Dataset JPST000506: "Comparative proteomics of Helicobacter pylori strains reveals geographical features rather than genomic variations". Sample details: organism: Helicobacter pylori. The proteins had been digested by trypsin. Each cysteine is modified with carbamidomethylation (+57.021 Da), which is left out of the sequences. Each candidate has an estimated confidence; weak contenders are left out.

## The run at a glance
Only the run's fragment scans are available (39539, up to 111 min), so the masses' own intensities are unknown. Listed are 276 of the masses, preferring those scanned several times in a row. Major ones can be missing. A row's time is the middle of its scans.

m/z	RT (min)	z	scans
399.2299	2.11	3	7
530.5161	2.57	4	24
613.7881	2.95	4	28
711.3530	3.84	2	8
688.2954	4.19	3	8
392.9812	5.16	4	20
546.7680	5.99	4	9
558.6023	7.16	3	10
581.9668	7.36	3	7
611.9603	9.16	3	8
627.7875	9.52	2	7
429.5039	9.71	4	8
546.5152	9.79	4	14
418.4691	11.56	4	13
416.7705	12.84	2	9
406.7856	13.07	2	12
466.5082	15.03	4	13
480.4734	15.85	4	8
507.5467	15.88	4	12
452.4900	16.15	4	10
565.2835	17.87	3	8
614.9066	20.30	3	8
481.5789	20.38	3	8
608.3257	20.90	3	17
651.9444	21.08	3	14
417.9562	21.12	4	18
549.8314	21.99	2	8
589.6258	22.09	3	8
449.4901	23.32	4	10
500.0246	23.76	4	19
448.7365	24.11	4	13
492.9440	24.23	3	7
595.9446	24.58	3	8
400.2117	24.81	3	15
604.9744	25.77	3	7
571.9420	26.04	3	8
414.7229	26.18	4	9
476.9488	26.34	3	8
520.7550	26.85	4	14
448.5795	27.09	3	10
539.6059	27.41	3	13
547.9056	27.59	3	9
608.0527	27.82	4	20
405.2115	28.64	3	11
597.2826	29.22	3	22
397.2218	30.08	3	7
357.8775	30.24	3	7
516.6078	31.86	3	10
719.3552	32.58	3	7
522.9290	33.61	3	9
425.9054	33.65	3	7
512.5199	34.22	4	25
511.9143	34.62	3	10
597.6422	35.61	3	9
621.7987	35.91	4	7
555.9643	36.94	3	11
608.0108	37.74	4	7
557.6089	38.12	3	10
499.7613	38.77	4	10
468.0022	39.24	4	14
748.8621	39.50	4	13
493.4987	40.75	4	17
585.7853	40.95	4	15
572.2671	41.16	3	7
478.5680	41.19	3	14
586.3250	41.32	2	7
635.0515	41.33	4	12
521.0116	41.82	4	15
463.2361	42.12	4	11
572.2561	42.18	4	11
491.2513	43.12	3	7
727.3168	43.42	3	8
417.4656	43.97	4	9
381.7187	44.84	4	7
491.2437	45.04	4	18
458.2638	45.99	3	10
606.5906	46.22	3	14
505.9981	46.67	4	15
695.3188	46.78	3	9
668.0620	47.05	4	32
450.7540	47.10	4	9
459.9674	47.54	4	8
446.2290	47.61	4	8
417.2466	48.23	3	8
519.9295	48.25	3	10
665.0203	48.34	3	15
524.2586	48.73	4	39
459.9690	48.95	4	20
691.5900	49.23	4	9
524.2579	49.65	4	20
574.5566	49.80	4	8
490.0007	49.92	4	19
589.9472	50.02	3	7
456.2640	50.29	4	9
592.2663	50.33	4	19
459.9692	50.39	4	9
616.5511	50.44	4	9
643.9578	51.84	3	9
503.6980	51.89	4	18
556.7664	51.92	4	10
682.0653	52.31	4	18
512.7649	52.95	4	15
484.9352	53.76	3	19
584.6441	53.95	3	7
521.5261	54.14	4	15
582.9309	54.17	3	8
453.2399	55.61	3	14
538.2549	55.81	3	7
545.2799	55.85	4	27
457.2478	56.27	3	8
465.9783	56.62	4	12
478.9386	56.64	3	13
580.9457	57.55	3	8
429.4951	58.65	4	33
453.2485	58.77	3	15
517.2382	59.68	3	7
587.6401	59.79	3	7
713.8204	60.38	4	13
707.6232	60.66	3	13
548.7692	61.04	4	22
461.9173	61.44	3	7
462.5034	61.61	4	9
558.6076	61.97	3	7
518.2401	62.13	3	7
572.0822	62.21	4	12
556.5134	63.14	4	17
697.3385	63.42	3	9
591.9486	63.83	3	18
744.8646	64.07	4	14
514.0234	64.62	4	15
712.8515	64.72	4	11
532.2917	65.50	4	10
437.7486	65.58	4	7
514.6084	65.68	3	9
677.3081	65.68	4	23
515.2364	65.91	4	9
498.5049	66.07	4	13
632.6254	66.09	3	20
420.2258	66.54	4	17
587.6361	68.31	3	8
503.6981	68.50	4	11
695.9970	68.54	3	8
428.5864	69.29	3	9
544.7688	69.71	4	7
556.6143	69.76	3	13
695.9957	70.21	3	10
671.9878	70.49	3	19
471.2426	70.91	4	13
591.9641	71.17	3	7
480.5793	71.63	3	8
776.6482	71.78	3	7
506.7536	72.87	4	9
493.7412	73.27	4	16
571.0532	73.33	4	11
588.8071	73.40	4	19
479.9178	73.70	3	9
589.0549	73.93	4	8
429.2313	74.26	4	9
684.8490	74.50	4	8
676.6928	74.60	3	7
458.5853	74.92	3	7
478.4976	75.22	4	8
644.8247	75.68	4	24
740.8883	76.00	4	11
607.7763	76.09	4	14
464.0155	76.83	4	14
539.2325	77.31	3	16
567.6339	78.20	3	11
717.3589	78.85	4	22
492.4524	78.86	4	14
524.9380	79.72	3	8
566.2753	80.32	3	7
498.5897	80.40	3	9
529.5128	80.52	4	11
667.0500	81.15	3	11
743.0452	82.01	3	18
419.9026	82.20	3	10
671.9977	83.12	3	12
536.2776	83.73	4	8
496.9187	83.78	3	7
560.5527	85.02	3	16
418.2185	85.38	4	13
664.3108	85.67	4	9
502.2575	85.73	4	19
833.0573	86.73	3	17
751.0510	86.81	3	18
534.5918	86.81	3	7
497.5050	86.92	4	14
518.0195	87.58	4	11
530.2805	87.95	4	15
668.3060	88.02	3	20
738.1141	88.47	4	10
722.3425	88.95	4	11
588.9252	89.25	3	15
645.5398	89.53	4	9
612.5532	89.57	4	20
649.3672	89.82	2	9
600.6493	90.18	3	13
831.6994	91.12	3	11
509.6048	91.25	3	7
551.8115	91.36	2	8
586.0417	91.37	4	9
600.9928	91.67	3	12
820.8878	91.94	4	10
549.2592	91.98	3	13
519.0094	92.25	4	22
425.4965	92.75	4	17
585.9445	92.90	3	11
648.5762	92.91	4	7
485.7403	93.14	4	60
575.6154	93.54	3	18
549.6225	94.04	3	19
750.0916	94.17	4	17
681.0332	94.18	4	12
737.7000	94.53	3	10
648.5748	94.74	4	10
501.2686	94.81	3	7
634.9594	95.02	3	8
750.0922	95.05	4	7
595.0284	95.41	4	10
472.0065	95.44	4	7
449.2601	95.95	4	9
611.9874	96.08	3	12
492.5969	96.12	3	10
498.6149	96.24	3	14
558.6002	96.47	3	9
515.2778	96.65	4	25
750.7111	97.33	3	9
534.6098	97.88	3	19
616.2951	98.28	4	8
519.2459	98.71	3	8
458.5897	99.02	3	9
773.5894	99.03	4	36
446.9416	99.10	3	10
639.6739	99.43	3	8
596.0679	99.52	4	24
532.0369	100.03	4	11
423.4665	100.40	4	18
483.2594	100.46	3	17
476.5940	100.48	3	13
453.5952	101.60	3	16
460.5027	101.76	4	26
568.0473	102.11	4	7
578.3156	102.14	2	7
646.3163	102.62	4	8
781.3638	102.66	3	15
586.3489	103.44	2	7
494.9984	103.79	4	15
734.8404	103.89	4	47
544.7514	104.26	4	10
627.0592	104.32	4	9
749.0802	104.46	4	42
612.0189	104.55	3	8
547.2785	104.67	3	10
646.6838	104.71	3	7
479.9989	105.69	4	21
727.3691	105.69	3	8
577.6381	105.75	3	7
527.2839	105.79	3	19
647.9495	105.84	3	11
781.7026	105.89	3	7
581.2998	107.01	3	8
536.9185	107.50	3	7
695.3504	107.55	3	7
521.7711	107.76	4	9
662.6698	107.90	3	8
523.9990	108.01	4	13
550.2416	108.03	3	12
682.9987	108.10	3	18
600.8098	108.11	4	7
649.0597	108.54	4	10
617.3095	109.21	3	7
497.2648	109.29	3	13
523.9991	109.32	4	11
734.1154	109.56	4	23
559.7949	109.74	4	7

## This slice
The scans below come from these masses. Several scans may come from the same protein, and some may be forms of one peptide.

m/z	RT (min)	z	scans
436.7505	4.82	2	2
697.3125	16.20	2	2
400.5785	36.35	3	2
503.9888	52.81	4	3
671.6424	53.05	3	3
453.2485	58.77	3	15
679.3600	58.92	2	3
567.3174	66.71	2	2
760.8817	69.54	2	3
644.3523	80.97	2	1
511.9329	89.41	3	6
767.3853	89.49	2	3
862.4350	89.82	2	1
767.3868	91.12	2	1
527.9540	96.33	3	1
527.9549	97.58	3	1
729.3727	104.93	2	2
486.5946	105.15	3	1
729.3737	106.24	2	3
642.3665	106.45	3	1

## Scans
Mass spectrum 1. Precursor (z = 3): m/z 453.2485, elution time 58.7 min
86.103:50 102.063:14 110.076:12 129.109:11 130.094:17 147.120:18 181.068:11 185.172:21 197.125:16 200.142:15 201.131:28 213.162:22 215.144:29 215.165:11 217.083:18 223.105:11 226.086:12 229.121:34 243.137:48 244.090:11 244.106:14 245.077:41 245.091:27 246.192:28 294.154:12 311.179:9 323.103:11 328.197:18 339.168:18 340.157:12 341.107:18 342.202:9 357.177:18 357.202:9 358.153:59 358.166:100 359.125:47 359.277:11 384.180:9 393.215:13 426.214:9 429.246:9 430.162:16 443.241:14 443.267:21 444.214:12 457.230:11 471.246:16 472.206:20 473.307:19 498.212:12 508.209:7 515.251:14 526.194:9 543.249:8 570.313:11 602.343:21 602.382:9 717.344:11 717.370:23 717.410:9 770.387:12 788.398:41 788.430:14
Leading candidate: LEDLVADENLVK
Estimated confidence: 99%
Other candidates: none
Source protein: ATP-dependent protease ATPase subunit HslU (hslU, O25254)
Peak labels: {"y3": 359.277, "y4": 473.307, "y5": 602.343, "y6": 717.370, "y7": 788.430, "b2": 243.137, "b3": 358.166, "b4": 471.246, "b5": 570.313, "y7-H2O": 770.387, "b3-H2O": 340.157, "a2": 215.144, "int. ENL-H2O": 339.168, "int. DEN-H2O": 341.107, "int. ENL": 357.177, "int. DEN": 359.125, "int. ADEN": 430.162, "int. EDLV": 457.230, "int. DENL": 472.206}

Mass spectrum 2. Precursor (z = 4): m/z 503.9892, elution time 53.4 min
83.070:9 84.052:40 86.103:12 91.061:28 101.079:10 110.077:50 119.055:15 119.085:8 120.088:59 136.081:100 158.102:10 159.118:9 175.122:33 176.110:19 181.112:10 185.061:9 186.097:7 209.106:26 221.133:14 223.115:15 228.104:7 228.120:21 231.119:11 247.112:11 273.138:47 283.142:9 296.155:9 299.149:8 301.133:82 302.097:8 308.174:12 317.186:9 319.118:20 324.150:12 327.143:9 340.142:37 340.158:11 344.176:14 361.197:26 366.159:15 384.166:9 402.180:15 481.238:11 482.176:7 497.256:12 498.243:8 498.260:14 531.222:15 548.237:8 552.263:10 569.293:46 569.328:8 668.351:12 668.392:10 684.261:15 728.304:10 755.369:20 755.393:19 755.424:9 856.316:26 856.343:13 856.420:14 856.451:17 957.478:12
Leading candidate: HYTEQSYFTTSVAHWR
Estimated confidence: 99%
Other candidates: none
Source protein: 4Fe-4S binding protein (porD, G5EAS0)
Peak labels: {"y1": 175.122, "y2": 361.197, "y3": 498.260, "y4": 569.293, "y5": 668.351, "y6": 755.393, "y7": 856.451, "y8": 957.478, "b2": 301.133, "b3": 402.180, "b4": 531.222, "y2-NH3": 344.176, "y3-NH3": 481.238, "y4-NH3": 552.263, "b3-H2O": 384.166, "b6-H2O": 728.304, "a2": 273.138, "int. VAH": 308.174}

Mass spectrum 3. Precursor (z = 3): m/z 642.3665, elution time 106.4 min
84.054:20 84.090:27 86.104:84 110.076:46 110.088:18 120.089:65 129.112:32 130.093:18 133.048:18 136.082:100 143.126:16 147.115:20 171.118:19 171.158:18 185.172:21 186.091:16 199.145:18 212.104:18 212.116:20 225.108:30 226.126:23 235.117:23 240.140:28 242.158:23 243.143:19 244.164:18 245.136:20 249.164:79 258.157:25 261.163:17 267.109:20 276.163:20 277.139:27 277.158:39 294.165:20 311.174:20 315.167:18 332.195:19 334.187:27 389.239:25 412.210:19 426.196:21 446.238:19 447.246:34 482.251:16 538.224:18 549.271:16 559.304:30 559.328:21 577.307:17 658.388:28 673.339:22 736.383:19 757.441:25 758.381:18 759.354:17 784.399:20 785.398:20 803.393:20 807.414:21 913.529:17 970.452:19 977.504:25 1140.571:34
Leading candidate: IYGLVSHNQAIGIAVLEK
Estimated confidence: 90%
Other candidates: none
Source protein: Rod shape-determining protein MreC (C2R72_05340, A0A2T6VFC6)
Peak labels: {"y1": 147.115, "y2": 276.163, "y3": 389.239, "y5": 559.328, "b2": 277.158, "b3": 334.187, "b4": 447.246, "y1-NH3": 130.093, "y2-H2O": 258.157, "a2": 249.164}

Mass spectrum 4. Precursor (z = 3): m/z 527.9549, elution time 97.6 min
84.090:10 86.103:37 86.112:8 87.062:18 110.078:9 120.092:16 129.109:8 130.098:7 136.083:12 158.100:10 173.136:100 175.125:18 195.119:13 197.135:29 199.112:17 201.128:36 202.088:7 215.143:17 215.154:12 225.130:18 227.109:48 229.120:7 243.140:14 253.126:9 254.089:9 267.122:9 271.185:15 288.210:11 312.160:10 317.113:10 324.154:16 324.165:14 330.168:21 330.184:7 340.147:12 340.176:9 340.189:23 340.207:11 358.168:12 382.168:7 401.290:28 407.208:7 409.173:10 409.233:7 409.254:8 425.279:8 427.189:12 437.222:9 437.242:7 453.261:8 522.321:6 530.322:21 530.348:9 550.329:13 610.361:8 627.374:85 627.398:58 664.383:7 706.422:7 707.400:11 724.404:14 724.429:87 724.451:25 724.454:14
Leading candidate: SIEIDSNVPPEILR
Estimated confidence: 99%
Other candidates: none
Source protein: ATP-dependent protease ATPase subunit HslU (hslU, O25254)
Peak labels: {"y1": 175.125, "y2": 288.210, "y3": 401.290, "y4": 530.322, "y5": 627.374, "y6": 724.429, "b2": 201.128, "b3": 330.168, "y2-NH3": 271.185, "y5-NH3": 610.361, "y6-H2O": 706.422, "y6-NH3": 707.400, "b3-H2O": 312.160, "a2": 173.136, "int. DSN": 317.113, "int. PPE": 324.154, "int. PEI": 340.189, "int. EID": 358.168, "int. PPEI": 437.242, "int. PPEIL": 550.329}

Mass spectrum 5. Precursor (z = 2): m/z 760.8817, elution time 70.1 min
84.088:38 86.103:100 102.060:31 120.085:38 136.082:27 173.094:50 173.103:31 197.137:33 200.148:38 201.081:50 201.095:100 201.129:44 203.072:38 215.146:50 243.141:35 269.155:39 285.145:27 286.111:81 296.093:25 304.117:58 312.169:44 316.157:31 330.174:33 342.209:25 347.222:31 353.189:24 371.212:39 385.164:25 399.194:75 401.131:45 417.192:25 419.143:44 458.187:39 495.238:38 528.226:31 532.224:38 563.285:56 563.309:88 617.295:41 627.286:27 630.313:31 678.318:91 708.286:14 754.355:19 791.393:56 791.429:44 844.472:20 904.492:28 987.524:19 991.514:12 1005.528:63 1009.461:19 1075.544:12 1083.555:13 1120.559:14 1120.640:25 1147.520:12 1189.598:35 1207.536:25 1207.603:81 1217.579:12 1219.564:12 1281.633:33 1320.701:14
Leading candidate: AEISDTLLDSESIK
Estimated confidence: 99%
Other candidates: none
Source protein: a variant or close relative of ATP-dependent protease ATPase subunit HslU (hslU, O25254)
Peak labels: {"y3": 347.222, "y5": 563.309, "y6": 678.318, "y7": 791.429, "y8": 904.492, "y9": 1005.528, "y10": 1120.559, "y11": 1207.603, "y12": 1320.701, "b2": 201.081, "b6": 617.295, "y9-H2O": 987.524, "y11-H2O": 1189.598, "a2": 173.094, "int. SDT": 304.117, "int. ISDT": 417.192, "int. DSES": 419.143}

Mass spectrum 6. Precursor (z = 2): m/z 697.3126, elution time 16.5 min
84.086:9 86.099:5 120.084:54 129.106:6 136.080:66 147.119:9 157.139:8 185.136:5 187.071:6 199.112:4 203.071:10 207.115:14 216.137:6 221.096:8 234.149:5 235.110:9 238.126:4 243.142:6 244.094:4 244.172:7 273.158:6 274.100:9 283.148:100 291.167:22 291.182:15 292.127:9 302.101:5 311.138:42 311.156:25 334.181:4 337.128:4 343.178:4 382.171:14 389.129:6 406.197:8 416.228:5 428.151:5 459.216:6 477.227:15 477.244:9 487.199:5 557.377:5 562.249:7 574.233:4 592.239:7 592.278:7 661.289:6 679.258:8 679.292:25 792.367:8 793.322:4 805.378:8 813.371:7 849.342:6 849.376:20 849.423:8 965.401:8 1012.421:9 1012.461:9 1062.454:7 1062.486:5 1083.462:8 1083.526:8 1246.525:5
Leading candidate: FYAYGISDADGSK
Estimated confidence: 99%
Other candidates: none
Source protein: DUF2147 domain-containing protein (AM496_07930, A0ABD4B3D7)
Peak labels: {"y2": 234.149, "y3": 291.167, "y4": 406.197, "y5": 477.227, "y6": 592.239, "y7": 679.292, "y8": 792.367, "y9": 849.376, "y10": 1012.461, "y11": 1083.526, "y12": 1246.525, "b2": 311.138, "b3": 382.171, "y2-H2O": 216.137, "y3-H2O": 273.158, "y5-H2O": 459.216, "y6-H2O": 574.233, "y7-H2O": 661.289, "a1": 120.084, "a2": 283.148, "int. DA": 187.071, "int. YA-CO": 207.115, "int. YG": 221.096, "int. YA": 235.110, "int. ADG": 244.094, "int. SDA": 274.100, "int. AYG": 292.127, "int. DAD": 302.101, "int. YGI": 334.181, "int. SDAD": 389.129}

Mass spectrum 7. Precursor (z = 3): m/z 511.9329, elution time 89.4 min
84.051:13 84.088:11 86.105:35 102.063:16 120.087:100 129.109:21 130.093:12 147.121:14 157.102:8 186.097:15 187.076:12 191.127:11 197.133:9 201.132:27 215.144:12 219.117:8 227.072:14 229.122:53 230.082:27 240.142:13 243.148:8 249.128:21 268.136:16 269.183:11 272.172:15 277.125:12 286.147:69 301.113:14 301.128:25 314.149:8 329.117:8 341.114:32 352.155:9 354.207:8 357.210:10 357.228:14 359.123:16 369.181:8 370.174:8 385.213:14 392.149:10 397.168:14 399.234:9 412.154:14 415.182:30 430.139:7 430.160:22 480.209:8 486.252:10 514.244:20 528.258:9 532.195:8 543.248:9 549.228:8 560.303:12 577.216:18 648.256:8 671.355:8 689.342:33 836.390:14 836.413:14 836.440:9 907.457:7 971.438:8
Leading candidate: VEGVEIAFEDNAIK
Estimated confidence: 99%
Other candidates: none
Source protein: a variant or close relative of ATP-dependent protease ATPase subunit HslU (hslU, O25254)
Peak labels: {"y5": 560.303, "y6": 689.342, "y7": 836.413, "y8": 907.457, "b2": 229.122, "b3": 286.147, "b4": 385.213, "b5": 514.244, "y6-H2O": 671.355, "b3-H2O": 268.136, "a4": 357.210, "a5": 486.252, "int. DNA": 301.113, "int. EDN-H2O": 341.114, "int. EDN": 359.123, "int. FED": 392.149, "int. EGVE": 415.182, "int. EDNA": 430.160}

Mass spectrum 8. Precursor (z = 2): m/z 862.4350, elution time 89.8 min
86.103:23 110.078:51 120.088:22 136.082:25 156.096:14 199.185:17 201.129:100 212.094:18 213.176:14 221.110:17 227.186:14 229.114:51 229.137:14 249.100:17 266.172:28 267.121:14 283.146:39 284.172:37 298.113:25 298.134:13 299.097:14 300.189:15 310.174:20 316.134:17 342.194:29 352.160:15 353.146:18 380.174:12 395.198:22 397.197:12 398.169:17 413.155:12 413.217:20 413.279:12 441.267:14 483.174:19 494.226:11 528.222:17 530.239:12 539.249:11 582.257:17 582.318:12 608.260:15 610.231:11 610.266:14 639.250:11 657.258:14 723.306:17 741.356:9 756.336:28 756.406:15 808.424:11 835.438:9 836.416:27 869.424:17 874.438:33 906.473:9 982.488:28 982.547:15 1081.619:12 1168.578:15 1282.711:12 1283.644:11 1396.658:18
Leading candidate: DLVNNSVLLVEN[+0.9840]EHK
Estimated confidence: 99%
Other candidates: none
Source protein: ATP-dependent protease ATPase subunit HslU (hslU, O25254)
Peak labels: {"y2": 284.172, "y3": 413.217, "y4": 528.222, "y5": 657.258, "y6": 756.336, "y7": 869.424, "y8": 982.547, "y9": 1081.619, "y10": 1168.578, "y11": 1282.711, "y12": 1396.658, "b2": 229.114, "y3-H2O": 395.198, "y5-H2O": 639.250, "b3-H2O": 310.174, "b5-NH3": 539.249, "a2": 201.129, "a3": 300.189, "int. LVE": 342.194}

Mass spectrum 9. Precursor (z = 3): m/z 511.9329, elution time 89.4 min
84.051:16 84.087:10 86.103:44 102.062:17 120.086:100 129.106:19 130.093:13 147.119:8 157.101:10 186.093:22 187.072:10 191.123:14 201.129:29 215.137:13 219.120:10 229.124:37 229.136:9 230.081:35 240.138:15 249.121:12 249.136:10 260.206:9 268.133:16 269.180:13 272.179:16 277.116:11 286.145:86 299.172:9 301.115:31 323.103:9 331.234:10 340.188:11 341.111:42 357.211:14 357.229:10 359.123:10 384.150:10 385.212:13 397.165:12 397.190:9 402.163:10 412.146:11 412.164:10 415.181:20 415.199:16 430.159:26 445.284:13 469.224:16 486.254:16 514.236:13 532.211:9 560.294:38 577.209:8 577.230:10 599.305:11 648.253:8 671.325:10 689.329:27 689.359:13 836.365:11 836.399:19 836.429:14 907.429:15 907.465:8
Same precursor as scan 7 and at about the same time. Shared peaks include that scan's b2, b3, b4, y5, y7 and y8.
Leading candidate: VEGVEIAFEDNAIK
Estimated confidence: 99%
Other candidates: none
Source protein: a variant or close relative of ATP-dependent protease ATPase subunit HslU (hslU, O25254)
Peak labels: {"y1": 147.119, "y2": 260.206, "y3": 331.234, "y4": 445.284, "y5": 560.294, "y6": 689.359, "y7": 836.429, "y8": 907.465, "b2": 229.124, "b3": 286.145, "b4": 385.212, "y1-H2O": 129.106, "y1-NH3": 130.093, "y6-H2O": 671.325, "b3-H2O": 268.133, "a2": 201.129, "int. NAI": 299.172, "int. DNA": 301.115, "int. EDN-H2O": 341.111, "int. EDN": 359.123, "int. EDNA": 430.159, "imm. F": 120.086}

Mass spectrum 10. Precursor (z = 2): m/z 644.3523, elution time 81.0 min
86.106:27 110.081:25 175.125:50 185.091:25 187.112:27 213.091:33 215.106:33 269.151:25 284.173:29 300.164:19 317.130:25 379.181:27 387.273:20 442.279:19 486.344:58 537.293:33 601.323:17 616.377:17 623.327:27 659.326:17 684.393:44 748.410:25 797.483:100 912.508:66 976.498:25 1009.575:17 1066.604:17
Leading candidate: ITPDIM[+15.9949]DVVLR
Estimated confidence: 99%
Other candidates: none
Source protein: Sensor histidine kinase CheAY (cheAY, O25153)
Peak labels: {"y1": 175.125, "y3": 387.273, "y4": 486.344, "y6": 748.410, "y8": 976.498, "y9²⁺": 537.293, "y9-CH4SO": 1009.575}

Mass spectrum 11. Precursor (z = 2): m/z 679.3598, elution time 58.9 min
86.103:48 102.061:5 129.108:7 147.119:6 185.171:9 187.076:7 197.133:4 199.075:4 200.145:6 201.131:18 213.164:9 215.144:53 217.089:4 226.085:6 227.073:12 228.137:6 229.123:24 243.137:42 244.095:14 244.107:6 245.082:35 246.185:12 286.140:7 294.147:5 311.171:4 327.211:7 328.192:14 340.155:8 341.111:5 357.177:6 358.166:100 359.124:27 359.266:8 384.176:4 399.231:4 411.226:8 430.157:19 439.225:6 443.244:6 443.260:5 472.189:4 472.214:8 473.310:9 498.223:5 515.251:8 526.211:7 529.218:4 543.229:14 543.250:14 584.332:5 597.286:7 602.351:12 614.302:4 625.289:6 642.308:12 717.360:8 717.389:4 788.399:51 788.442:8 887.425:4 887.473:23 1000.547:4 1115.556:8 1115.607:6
The same neutral mass as scan 1, at another charge and at about the same time. The peaks in common include scan 1's b2, b3, y4 and y5.
Leading candidate: LEDLVADENLVK
Estimated confidence: 99%
Other candidates: none
Source protein: ATP-dependent protease ATPase subunit HslU (hslU, O25254)
Peak labels: {"y2": 246.185, "y3": 359.266, "y4": 473.310, "y5": 602.351, "y6": 717.389, "y7": 788.399, "y8": 887.473, "y9": 1000.547, "y10": 1115.607, "b2": 243.137, "b3": 358.166, "y5-H2O": 584.332, "y11-NH3²⁺": 614.302, "b3-H2O": 340.155, "a2": 215.144, "int. LV": 213.164, "int. EN-H2O": 226.085, "int. NL": 228.137, "int. DL": 229.123, "int. EN": 244.095, "int. ED": 245.082, "int. VAD": 286.140, "int. DLV": 328.192, "int. DEN-H2O": 341.111, "int. ENL": 357.177, "int. DEN": 359.124, "int. DLVA": 399.231, "int. ADEN": 430.157}

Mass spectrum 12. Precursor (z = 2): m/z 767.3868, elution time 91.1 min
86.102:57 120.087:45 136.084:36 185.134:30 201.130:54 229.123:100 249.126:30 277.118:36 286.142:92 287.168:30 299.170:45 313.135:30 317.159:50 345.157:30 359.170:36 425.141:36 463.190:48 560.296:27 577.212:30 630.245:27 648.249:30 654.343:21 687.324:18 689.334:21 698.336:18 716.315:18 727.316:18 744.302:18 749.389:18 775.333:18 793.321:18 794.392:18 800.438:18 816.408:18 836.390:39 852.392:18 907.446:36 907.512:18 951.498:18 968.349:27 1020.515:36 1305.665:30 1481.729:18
The same neutral mass as scan 7, at another charge, but 2 min later. Shared peaks include that scan's b2, b3, y5, y6 and y8.
Leading candidate: VEGVEIAFEDNAIK
Estimated confidence: 99%
Other candidates: none
Source protein: a variant or close relative of ATP-dependent protease ATPase subunit HslU (hslU, O25254)
Peak labels: {"y5": 560.296, "y6": 689.334, "y7": 836.390, "y8": 907.446, "y9": 1020.515, "y12": 1305.665, "b2": 229.123, "b3": 286.142, "a2": 201.130, "int. NAI": 299.170}

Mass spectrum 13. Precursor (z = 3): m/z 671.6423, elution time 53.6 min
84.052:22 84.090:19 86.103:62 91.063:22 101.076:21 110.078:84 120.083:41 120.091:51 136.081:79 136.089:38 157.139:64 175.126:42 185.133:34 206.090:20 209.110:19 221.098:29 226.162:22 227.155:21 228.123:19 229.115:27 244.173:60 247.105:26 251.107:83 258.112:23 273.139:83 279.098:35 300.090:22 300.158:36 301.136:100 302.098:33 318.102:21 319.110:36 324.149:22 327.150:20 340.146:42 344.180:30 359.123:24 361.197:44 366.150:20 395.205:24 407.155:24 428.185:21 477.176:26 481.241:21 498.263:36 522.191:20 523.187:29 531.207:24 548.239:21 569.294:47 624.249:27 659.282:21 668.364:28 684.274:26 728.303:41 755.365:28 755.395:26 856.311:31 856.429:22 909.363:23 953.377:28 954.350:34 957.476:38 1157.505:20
Same neutral mass as scan 2, at another charge and at about the same time. The peaks in common include that scan's b2, y1, y2, y3, y4, y5, y6 and y8.
Leading candidate: HYTEQSYFTTSVAHWR
Estimated confidence: 99%
Other candidates: none
Source protein: 4Fe-4S binding protein (porD, G5EAS0)
Peak labels: {"y1": 175.126, "y2": 361.197, "y3": 498.263, "y4": 569.294, "y5": 668.364, "y6": 755.395, "y7": 856.429, "y8": 957.476, "b2": 301.136, "b4": 531.207, "b5": 659.282, "b7": 909.363, "b9": 1157.505, "y2-NH3": 344.180, "y3-NH3": 481.241, "b6-H2O": 728.303, "a2": 273.139, "int. SVAH": 395.205, "imm. F": 120.083}

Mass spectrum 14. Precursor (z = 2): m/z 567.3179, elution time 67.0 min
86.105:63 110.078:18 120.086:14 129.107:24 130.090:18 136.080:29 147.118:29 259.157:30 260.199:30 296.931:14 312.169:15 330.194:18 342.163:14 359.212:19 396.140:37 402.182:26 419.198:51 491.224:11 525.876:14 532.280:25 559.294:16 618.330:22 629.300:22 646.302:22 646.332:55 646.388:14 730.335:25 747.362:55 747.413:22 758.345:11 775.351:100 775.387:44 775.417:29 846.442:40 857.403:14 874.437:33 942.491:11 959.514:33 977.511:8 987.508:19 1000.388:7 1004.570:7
Leading candidate: RFDLNEVLK
Estimated confidence: 95%
Other candidates: none
Source protein: DUF2147 domain-containing protein (AM496_07930, A0ABD4B3D7)
Peak labels: {"y1": 147.118, "y2": 260.199, "y8": 977.511, "b3": 419.198, "b4": 532.280, "b5": 646.332, "b6": 775.387, "b7": 874.437, "b8": 987.508, "y1-NH3": 130.090, "y8-H2O": 959.514, "b3-NH3": 402.182, "b5-NH3": 629.300, "b6-NH3": 758.345, "b7-NH3": 857.403, "a5": 618.330, "a7": 846.442}

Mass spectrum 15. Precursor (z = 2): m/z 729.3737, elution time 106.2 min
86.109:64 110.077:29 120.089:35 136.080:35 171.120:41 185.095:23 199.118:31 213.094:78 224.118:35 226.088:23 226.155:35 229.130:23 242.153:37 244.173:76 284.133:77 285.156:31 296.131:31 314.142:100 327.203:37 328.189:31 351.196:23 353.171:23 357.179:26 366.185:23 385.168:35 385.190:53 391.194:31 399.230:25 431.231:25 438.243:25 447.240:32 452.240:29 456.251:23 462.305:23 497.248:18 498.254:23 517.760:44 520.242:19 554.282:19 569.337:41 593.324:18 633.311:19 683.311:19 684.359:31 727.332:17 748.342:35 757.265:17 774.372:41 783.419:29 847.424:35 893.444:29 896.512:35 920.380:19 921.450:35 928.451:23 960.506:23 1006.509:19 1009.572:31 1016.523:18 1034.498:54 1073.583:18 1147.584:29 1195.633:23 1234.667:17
Leading candidate: TPDAILVDIEM[+15.9949]PK
Estimated confidence: 99%
Other candidates: none
Source protein: a variant or close relative of Sensor histidine kinase CheAY (cheAY, O25153)
Peak labels: {"y2": 244.173, "y3": 391.194, "y4": 520.242, "y5": 633.311, "y6": 748.342, "y7": 847.424, "y8": 960.506, "y9": 1073.583, "b3": 314.142, "b4": 385.168, "b5": 498.254, "y2-H2O": 226.155, "y3-CH4SO": 327.203, "y4-CH4SO": 456.251, "y6-CH4SO": 684.359, "y7-CH4SO": 783.419, "y8-CH4SO": 896.512, "b3-H2O": 296.131, "b6-H2O": 593.324, "a2": 171.120, "a4": 357.179, "int. LVD": 328.189}

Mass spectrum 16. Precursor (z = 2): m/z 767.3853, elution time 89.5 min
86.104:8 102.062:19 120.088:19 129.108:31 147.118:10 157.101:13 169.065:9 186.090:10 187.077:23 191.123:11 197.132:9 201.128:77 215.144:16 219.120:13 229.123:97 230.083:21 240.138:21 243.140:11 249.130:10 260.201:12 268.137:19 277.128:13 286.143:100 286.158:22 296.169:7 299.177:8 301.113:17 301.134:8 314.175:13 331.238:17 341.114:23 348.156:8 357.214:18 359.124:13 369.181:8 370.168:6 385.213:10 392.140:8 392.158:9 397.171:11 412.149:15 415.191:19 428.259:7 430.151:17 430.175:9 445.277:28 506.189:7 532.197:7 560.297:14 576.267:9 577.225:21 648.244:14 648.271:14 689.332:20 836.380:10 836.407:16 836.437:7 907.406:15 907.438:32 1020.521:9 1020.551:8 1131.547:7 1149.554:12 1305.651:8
Same precursor as scan 12, but 2 min earlier. Shared peaks include that scan's b2, b3, y5, y6, y7, y8 and y12.
Leading candidate: VEGVEIAFEDNAIK
Estimated confidence: 99%
Other candidates: none
Source protein: a variant or close relative of ATP-dependent protease ATPase subunit HslU (hslU, O25254)
Peak labels: {"y1": 147.118, "y2": 260.201, "y3": 331.238, "y4": 445.277, "y5": 560.297, "y6": 689.332, "y7": 836.407, "y8": 907.438, "y9": 1020.551, "y10": 1149.554, "y12": 1305.651, "b2": 229.123, "b3": 286.143, "b4": 385.213, "y4-NH3": 428.259, "y10-H2O": 1131.547, "b3-H2O": 268.137, "a2": 201.128, "a4": 357.214, "int. GV": 157.101, "int. NA": 186.090, "int. EI-CO": 215.144, "int. EI": 243.140, "int. NAI": 299.177, "int. DNA": 301.113, "int. EIA": 314.175, "int. EDN-H2O": 341.114, "int. AFE": 348.156, "int. EDN": 359.124, "int. EGVE": 415.191, "int. FEDN": 506.189}

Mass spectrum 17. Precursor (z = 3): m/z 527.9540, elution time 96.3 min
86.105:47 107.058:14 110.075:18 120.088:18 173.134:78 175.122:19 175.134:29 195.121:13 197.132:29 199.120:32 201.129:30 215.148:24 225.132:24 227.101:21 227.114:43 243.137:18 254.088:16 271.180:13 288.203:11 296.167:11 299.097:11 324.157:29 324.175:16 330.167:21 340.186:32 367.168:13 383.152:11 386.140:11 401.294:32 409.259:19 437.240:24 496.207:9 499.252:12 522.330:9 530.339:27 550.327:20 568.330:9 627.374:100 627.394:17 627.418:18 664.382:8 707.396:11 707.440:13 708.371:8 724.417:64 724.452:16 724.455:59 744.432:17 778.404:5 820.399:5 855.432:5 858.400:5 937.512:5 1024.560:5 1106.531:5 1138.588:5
The same precursor as scan 4. Recurring here: scan 4's b2, b3, y1, y2, y3 and y5.
Leading candidate: SIEIDSNVPPEILR
Estimated confidence: 99%
Other candidates: none
Source protein: ATP-dependent protease ATPase subunit HslU (hslU, O25254)
Peak labels: {"y1": 175.122, "y2": 288.203, "y3": 401.294, "y4": 530.339, "y5": 627.374, "y6": 724.452, "y8": 937.512, "y9": 1024.560, "b2": 201.129, "b3": 330.167, "b8": 858.400, "y2-NH3": 271.180, "y6-NH3": 707.396, "a2": 173.134, "int. PPE": 324.157, "int. PEI": 340.186, "int. PPEI": 437.240, "int. PPEIL": 550.327}

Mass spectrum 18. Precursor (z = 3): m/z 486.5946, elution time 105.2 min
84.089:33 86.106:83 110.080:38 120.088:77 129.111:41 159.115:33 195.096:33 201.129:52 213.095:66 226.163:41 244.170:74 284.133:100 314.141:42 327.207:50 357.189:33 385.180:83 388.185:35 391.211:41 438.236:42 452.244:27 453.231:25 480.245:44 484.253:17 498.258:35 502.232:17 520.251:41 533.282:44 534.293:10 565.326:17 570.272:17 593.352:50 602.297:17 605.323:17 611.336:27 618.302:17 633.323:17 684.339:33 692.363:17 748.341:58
Same neutral mass as scan 15, in a different charge state. Shared peaks include that scan's b3, b5, y2, y4, y5 and y6.
Leading candidate: TPDAILVDIEM[+15.9949]PK
Estimated confidence: 99%
Other candidates: none
Source protein: a variant or close relative of Sensor histidine kinase CheAY (cheAY, O25153)
Peak labels: {"y2": 244.170, "y3": 391.211, "y4": 520.251, "y5": 633.323, "y6": 748.341, "b3": 314.141, "b4": 385.180, "b5": 498.258, "b6": 611.336, "y2-H2O": 226.163, "y3-CH4SO": 327.207, "y4-H2O": 502.232, "b5-H2O": 480.245, "b6-H2O": 593.352, "int. PDA": 284.133}

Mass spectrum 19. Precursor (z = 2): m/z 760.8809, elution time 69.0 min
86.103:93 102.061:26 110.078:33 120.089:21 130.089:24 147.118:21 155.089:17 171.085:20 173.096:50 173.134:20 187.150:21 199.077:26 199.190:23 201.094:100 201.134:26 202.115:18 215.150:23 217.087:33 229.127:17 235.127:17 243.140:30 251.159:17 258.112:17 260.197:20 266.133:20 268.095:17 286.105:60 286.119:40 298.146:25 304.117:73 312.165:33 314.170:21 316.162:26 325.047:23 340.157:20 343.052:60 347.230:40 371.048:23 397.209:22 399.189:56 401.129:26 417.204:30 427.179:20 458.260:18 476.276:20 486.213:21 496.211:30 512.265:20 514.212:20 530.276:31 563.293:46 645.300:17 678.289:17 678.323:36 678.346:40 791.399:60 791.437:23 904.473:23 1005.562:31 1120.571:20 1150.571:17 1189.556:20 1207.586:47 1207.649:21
Same precursor as scan 5. Shared peaks include that scan's y3, y6, y8, y10 and y11.
Leading candidate: AEISDTLLDSESIK
Estimated confidence: 99%
Other candidates: none
Source protein: a variant or close relative of ATP-dependent protease ATPase subunit HslU (hslU, O25254)
Peak labels: {"y1": 147.118, "y2": 260.197, "y3": 347.230, "y4": 476.276, "y5": 563.293, "y6": 678.323, "y7": 791.399, "y8": 904.473, "y9": 1005.562, "y10": 1120.571, "y11": 1207.586, "b2": 201.094, "b3": 314.170, "y1-NH3": 130.089, "y4-H2O": 458.260, "y11-H2O": 1189.556, "a2": 173.096, "int. SDT-H2O": 286.105, "int. SDT": 304.117, "int. ISDT": 417.204}

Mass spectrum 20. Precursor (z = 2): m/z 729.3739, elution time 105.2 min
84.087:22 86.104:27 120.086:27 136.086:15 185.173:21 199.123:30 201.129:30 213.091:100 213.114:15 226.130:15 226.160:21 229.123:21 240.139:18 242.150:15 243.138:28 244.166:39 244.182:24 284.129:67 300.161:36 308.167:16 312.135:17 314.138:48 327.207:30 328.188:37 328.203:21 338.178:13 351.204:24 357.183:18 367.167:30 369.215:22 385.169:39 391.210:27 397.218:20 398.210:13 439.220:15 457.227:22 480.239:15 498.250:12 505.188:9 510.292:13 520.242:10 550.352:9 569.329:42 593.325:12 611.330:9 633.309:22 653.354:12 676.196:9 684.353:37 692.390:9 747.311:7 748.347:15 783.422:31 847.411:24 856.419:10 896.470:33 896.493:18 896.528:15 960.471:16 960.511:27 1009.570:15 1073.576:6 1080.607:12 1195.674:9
Same precursor as scan 15. Shared peaks include that scan's b5, y2, y4, y5, y6, y7, y8 and y9.
Leading candidate: TPDAILVDIEM[+15.9949]PK
Estimated confidence: 99%
Other candidates: none
Source protein: a variant or close relative of Sensor histidine kinase CheAY (cheAY, O25153)
Peak labels: {"y2": 244.166, "y3": 391.210, "y4": 520.242, "y5": 633.309, "y6": 748.347, "y7": 847.411, "y8": 960.511, "y9": 1073.576, "b3": 314.138, "b4": 385.169, "b5": 498.250, "b6": 611.330, "y5-CH4SO": 569.329, "y6-CH4SO": 684.353, "y7-CH4SO": 783.422, "y8-CH4SO": 896.493, "y10-CH4SO": 1080.607, "b4-H2O": 367.167, "b5-H2O": 480.239, "b6-H2O": 593.325, "b7-H2O": 692.390, "int. LVD": 328.188, "int. VDIE": 457.227, "int. DIEM[+15.9949]": 505.188, "int. PDAIL": 510.292}

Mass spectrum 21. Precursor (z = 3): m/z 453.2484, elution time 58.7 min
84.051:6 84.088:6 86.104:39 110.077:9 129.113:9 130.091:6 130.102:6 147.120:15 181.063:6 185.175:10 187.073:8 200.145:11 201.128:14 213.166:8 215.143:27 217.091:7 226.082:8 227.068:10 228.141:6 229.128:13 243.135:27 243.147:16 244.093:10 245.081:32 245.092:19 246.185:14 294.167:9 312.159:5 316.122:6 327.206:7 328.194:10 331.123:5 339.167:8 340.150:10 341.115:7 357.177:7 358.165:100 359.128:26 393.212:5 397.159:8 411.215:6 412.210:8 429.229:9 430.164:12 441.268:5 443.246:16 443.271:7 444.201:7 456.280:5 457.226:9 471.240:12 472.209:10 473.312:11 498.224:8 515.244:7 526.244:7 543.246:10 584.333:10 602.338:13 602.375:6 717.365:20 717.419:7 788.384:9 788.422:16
Same precursor as scan 1 and at about the same time. The peaks in common include that scan's b2, b3, b4, y4, y5, y6 and y7.
Leading candidate: LEDLVADENLVK
Estimated confidence: 99%
Other candidates: none
Source protein: ATP-dependent protease ATPase subunit HslU (hslU, O25254)
Peak labels: {"y1": 147.120, "y2": 246.185, "y4": 473.312, "y5": 602.338, "y6": 717.365, "y7": 788.422, "b2": 243.135, "b3": 358.165, "b4": 471.240, "y1-NH3": 130.091, "y4-NH3": 456.280, "y5-H2O": 584.333, "b3-H2O": 340.150, "a2": 215.143, "a4": 443.246, "int. NLV": 327.206, "int. DLV": 328.194, "int. ENL-H2O": 339.167, "int. ENL": 357.177, "int. ADEN": 430.164, "int. EDLV": 457.226, "int. DENL": 472.209}

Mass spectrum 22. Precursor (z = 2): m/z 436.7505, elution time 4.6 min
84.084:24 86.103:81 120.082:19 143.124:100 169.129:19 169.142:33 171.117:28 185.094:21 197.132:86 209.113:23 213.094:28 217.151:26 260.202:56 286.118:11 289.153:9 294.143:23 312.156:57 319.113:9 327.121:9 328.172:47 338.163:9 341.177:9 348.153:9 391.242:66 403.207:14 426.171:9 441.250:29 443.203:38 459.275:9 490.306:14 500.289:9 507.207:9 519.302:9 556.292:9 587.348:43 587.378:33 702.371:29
Leading candidate: GLDPVMLK
Estimated confidence: 99%
Other candidates: none
Source protein: Sensor histidine kinase CheAY (cheAY, O25153)
Peak labels: {"y2": 260.202, "y3": 391.242, "y4": 490.306, "y5": 587.348, "y6": 702.371, "b2": 171.117, "a2": 143.124, "int. DPV": 312.156, "int. PVM": 328.172, "int. PVML": 441.250, "int. DPVM": 443.203, "imm. K-NH3": 84.084}

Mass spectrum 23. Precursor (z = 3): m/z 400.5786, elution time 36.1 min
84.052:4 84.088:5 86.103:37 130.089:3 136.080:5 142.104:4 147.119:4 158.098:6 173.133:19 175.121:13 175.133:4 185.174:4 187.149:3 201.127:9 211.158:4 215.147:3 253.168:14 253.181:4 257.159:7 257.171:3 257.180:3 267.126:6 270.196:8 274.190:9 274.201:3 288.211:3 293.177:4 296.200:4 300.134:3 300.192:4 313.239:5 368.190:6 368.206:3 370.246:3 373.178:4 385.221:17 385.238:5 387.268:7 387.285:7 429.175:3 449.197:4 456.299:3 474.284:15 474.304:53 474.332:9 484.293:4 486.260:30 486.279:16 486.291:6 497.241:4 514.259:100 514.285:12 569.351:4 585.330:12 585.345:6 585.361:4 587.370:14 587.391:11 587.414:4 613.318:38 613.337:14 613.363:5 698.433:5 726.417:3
Leading candidate: LRDEVLSLVR
Estimated confidence: 99%
Other candidates: none
Source protein: Sensor histidine kinase CheAY (cheAY, O25153)
Peak labels: {"y1": 175.121, "y2": 274.190, "y3": 387.268, "y4": 474.304, "y5": 587.391, "b2": 270.196, "b3": 385.221, "b4": 514.259, "b5": 613.337, "b6": 726.417, "y1-NH3": 158.098, "y2-NH3": 257.159, "y3-NH3": 370.246, "y4-H2O": 456.299, "b2-NH3": 253.168, "b3-NH3": 368.190, "b4-NH3": 497.241, "a5": 585.345, "a6": 698.433, "int. LS-CO": 173.133, "int. LS": 201.127, "int. VLS": 300.192}

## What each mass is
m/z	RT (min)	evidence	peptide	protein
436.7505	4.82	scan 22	GLDPVMLK	cheAY
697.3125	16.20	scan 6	FYAYGISDADGSK	DUF2147 domain-containing protein (A0ABD4B3D7)
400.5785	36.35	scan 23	LRDEVLSLVR	cheAY
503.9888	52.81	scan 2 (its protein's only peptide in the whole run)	HYTEQSYFTTSVAHWR	porD (rests on one peptide)
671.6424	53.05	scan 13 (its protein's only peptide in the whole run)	HYTEQSYFTTSVAHWR	porD (rests on one peptide)
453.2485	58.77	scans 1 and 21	LEDLVADENLVK	hslU
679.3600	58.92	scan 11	LEDLVADENLVK	hslU
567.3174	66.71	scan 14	RFDLNEVLK	DUF2147 domain-containing protein (A0ABD4B3D7)
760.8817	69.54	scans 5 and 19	AEISDTLLDSESIK	a variant or close relative of hslU
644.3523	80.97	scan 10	ITPDIM[+15.9949]DVVLR	cheAY
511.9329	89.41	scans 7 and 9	VEGVEIAFEDNAIK	a variant or close relative of hslU
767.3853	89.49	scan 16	VEGVEIAFEDNAIK	a variant or close relative of hslU
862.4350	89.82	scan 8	DLVNNSVLLVEN[+0.9840]EHK	hslU
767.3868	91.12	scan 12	VEGVEIAFEDNAIK	a variant or close relative of hslU
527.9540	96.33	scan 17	SIEIDSNVPPEILR	hslU
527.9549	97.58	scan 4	SIEIDSNVPPEILR	hslU
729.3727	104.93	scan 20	TPDAILVDIEM[+15.9949]PK	a variant or close relative of cheAY
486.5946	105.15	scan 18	TPDAILVDIEM[+15.9949]PK	a variant or close relative of cheAY
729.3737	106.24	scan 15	TPDAILVDIEM[+15.9949]PK	a variant or close relative of cheAY
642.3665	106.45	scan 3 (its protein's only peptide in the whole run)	IYGLVSHNQAIGIAVLEK	Rod shape-determining protein MreC (A0A2T6VFC6) (rests on one peptide)

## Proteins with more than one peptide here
- Scans 1, 4, 5, 7, 8, 9, 11, 12, 16, 17, 19 and 21: 5 peptides of ATP-dependent protease ATPase subunit HslU (hslU, O25254) or of its close relatives.
- Scans 6 and 14: 2 peptides of DUF2147 domain-containing protein (AM496_07930, A0ABD4B3D7). These scans cover residues 47-59 and 152-160 of its 167 residues.
- Scans 10, 15, 18, 20, 22 and 23: 4 peptides of Sensor histidine kinase CheAY (cheAY, O25153) or of its close relatives.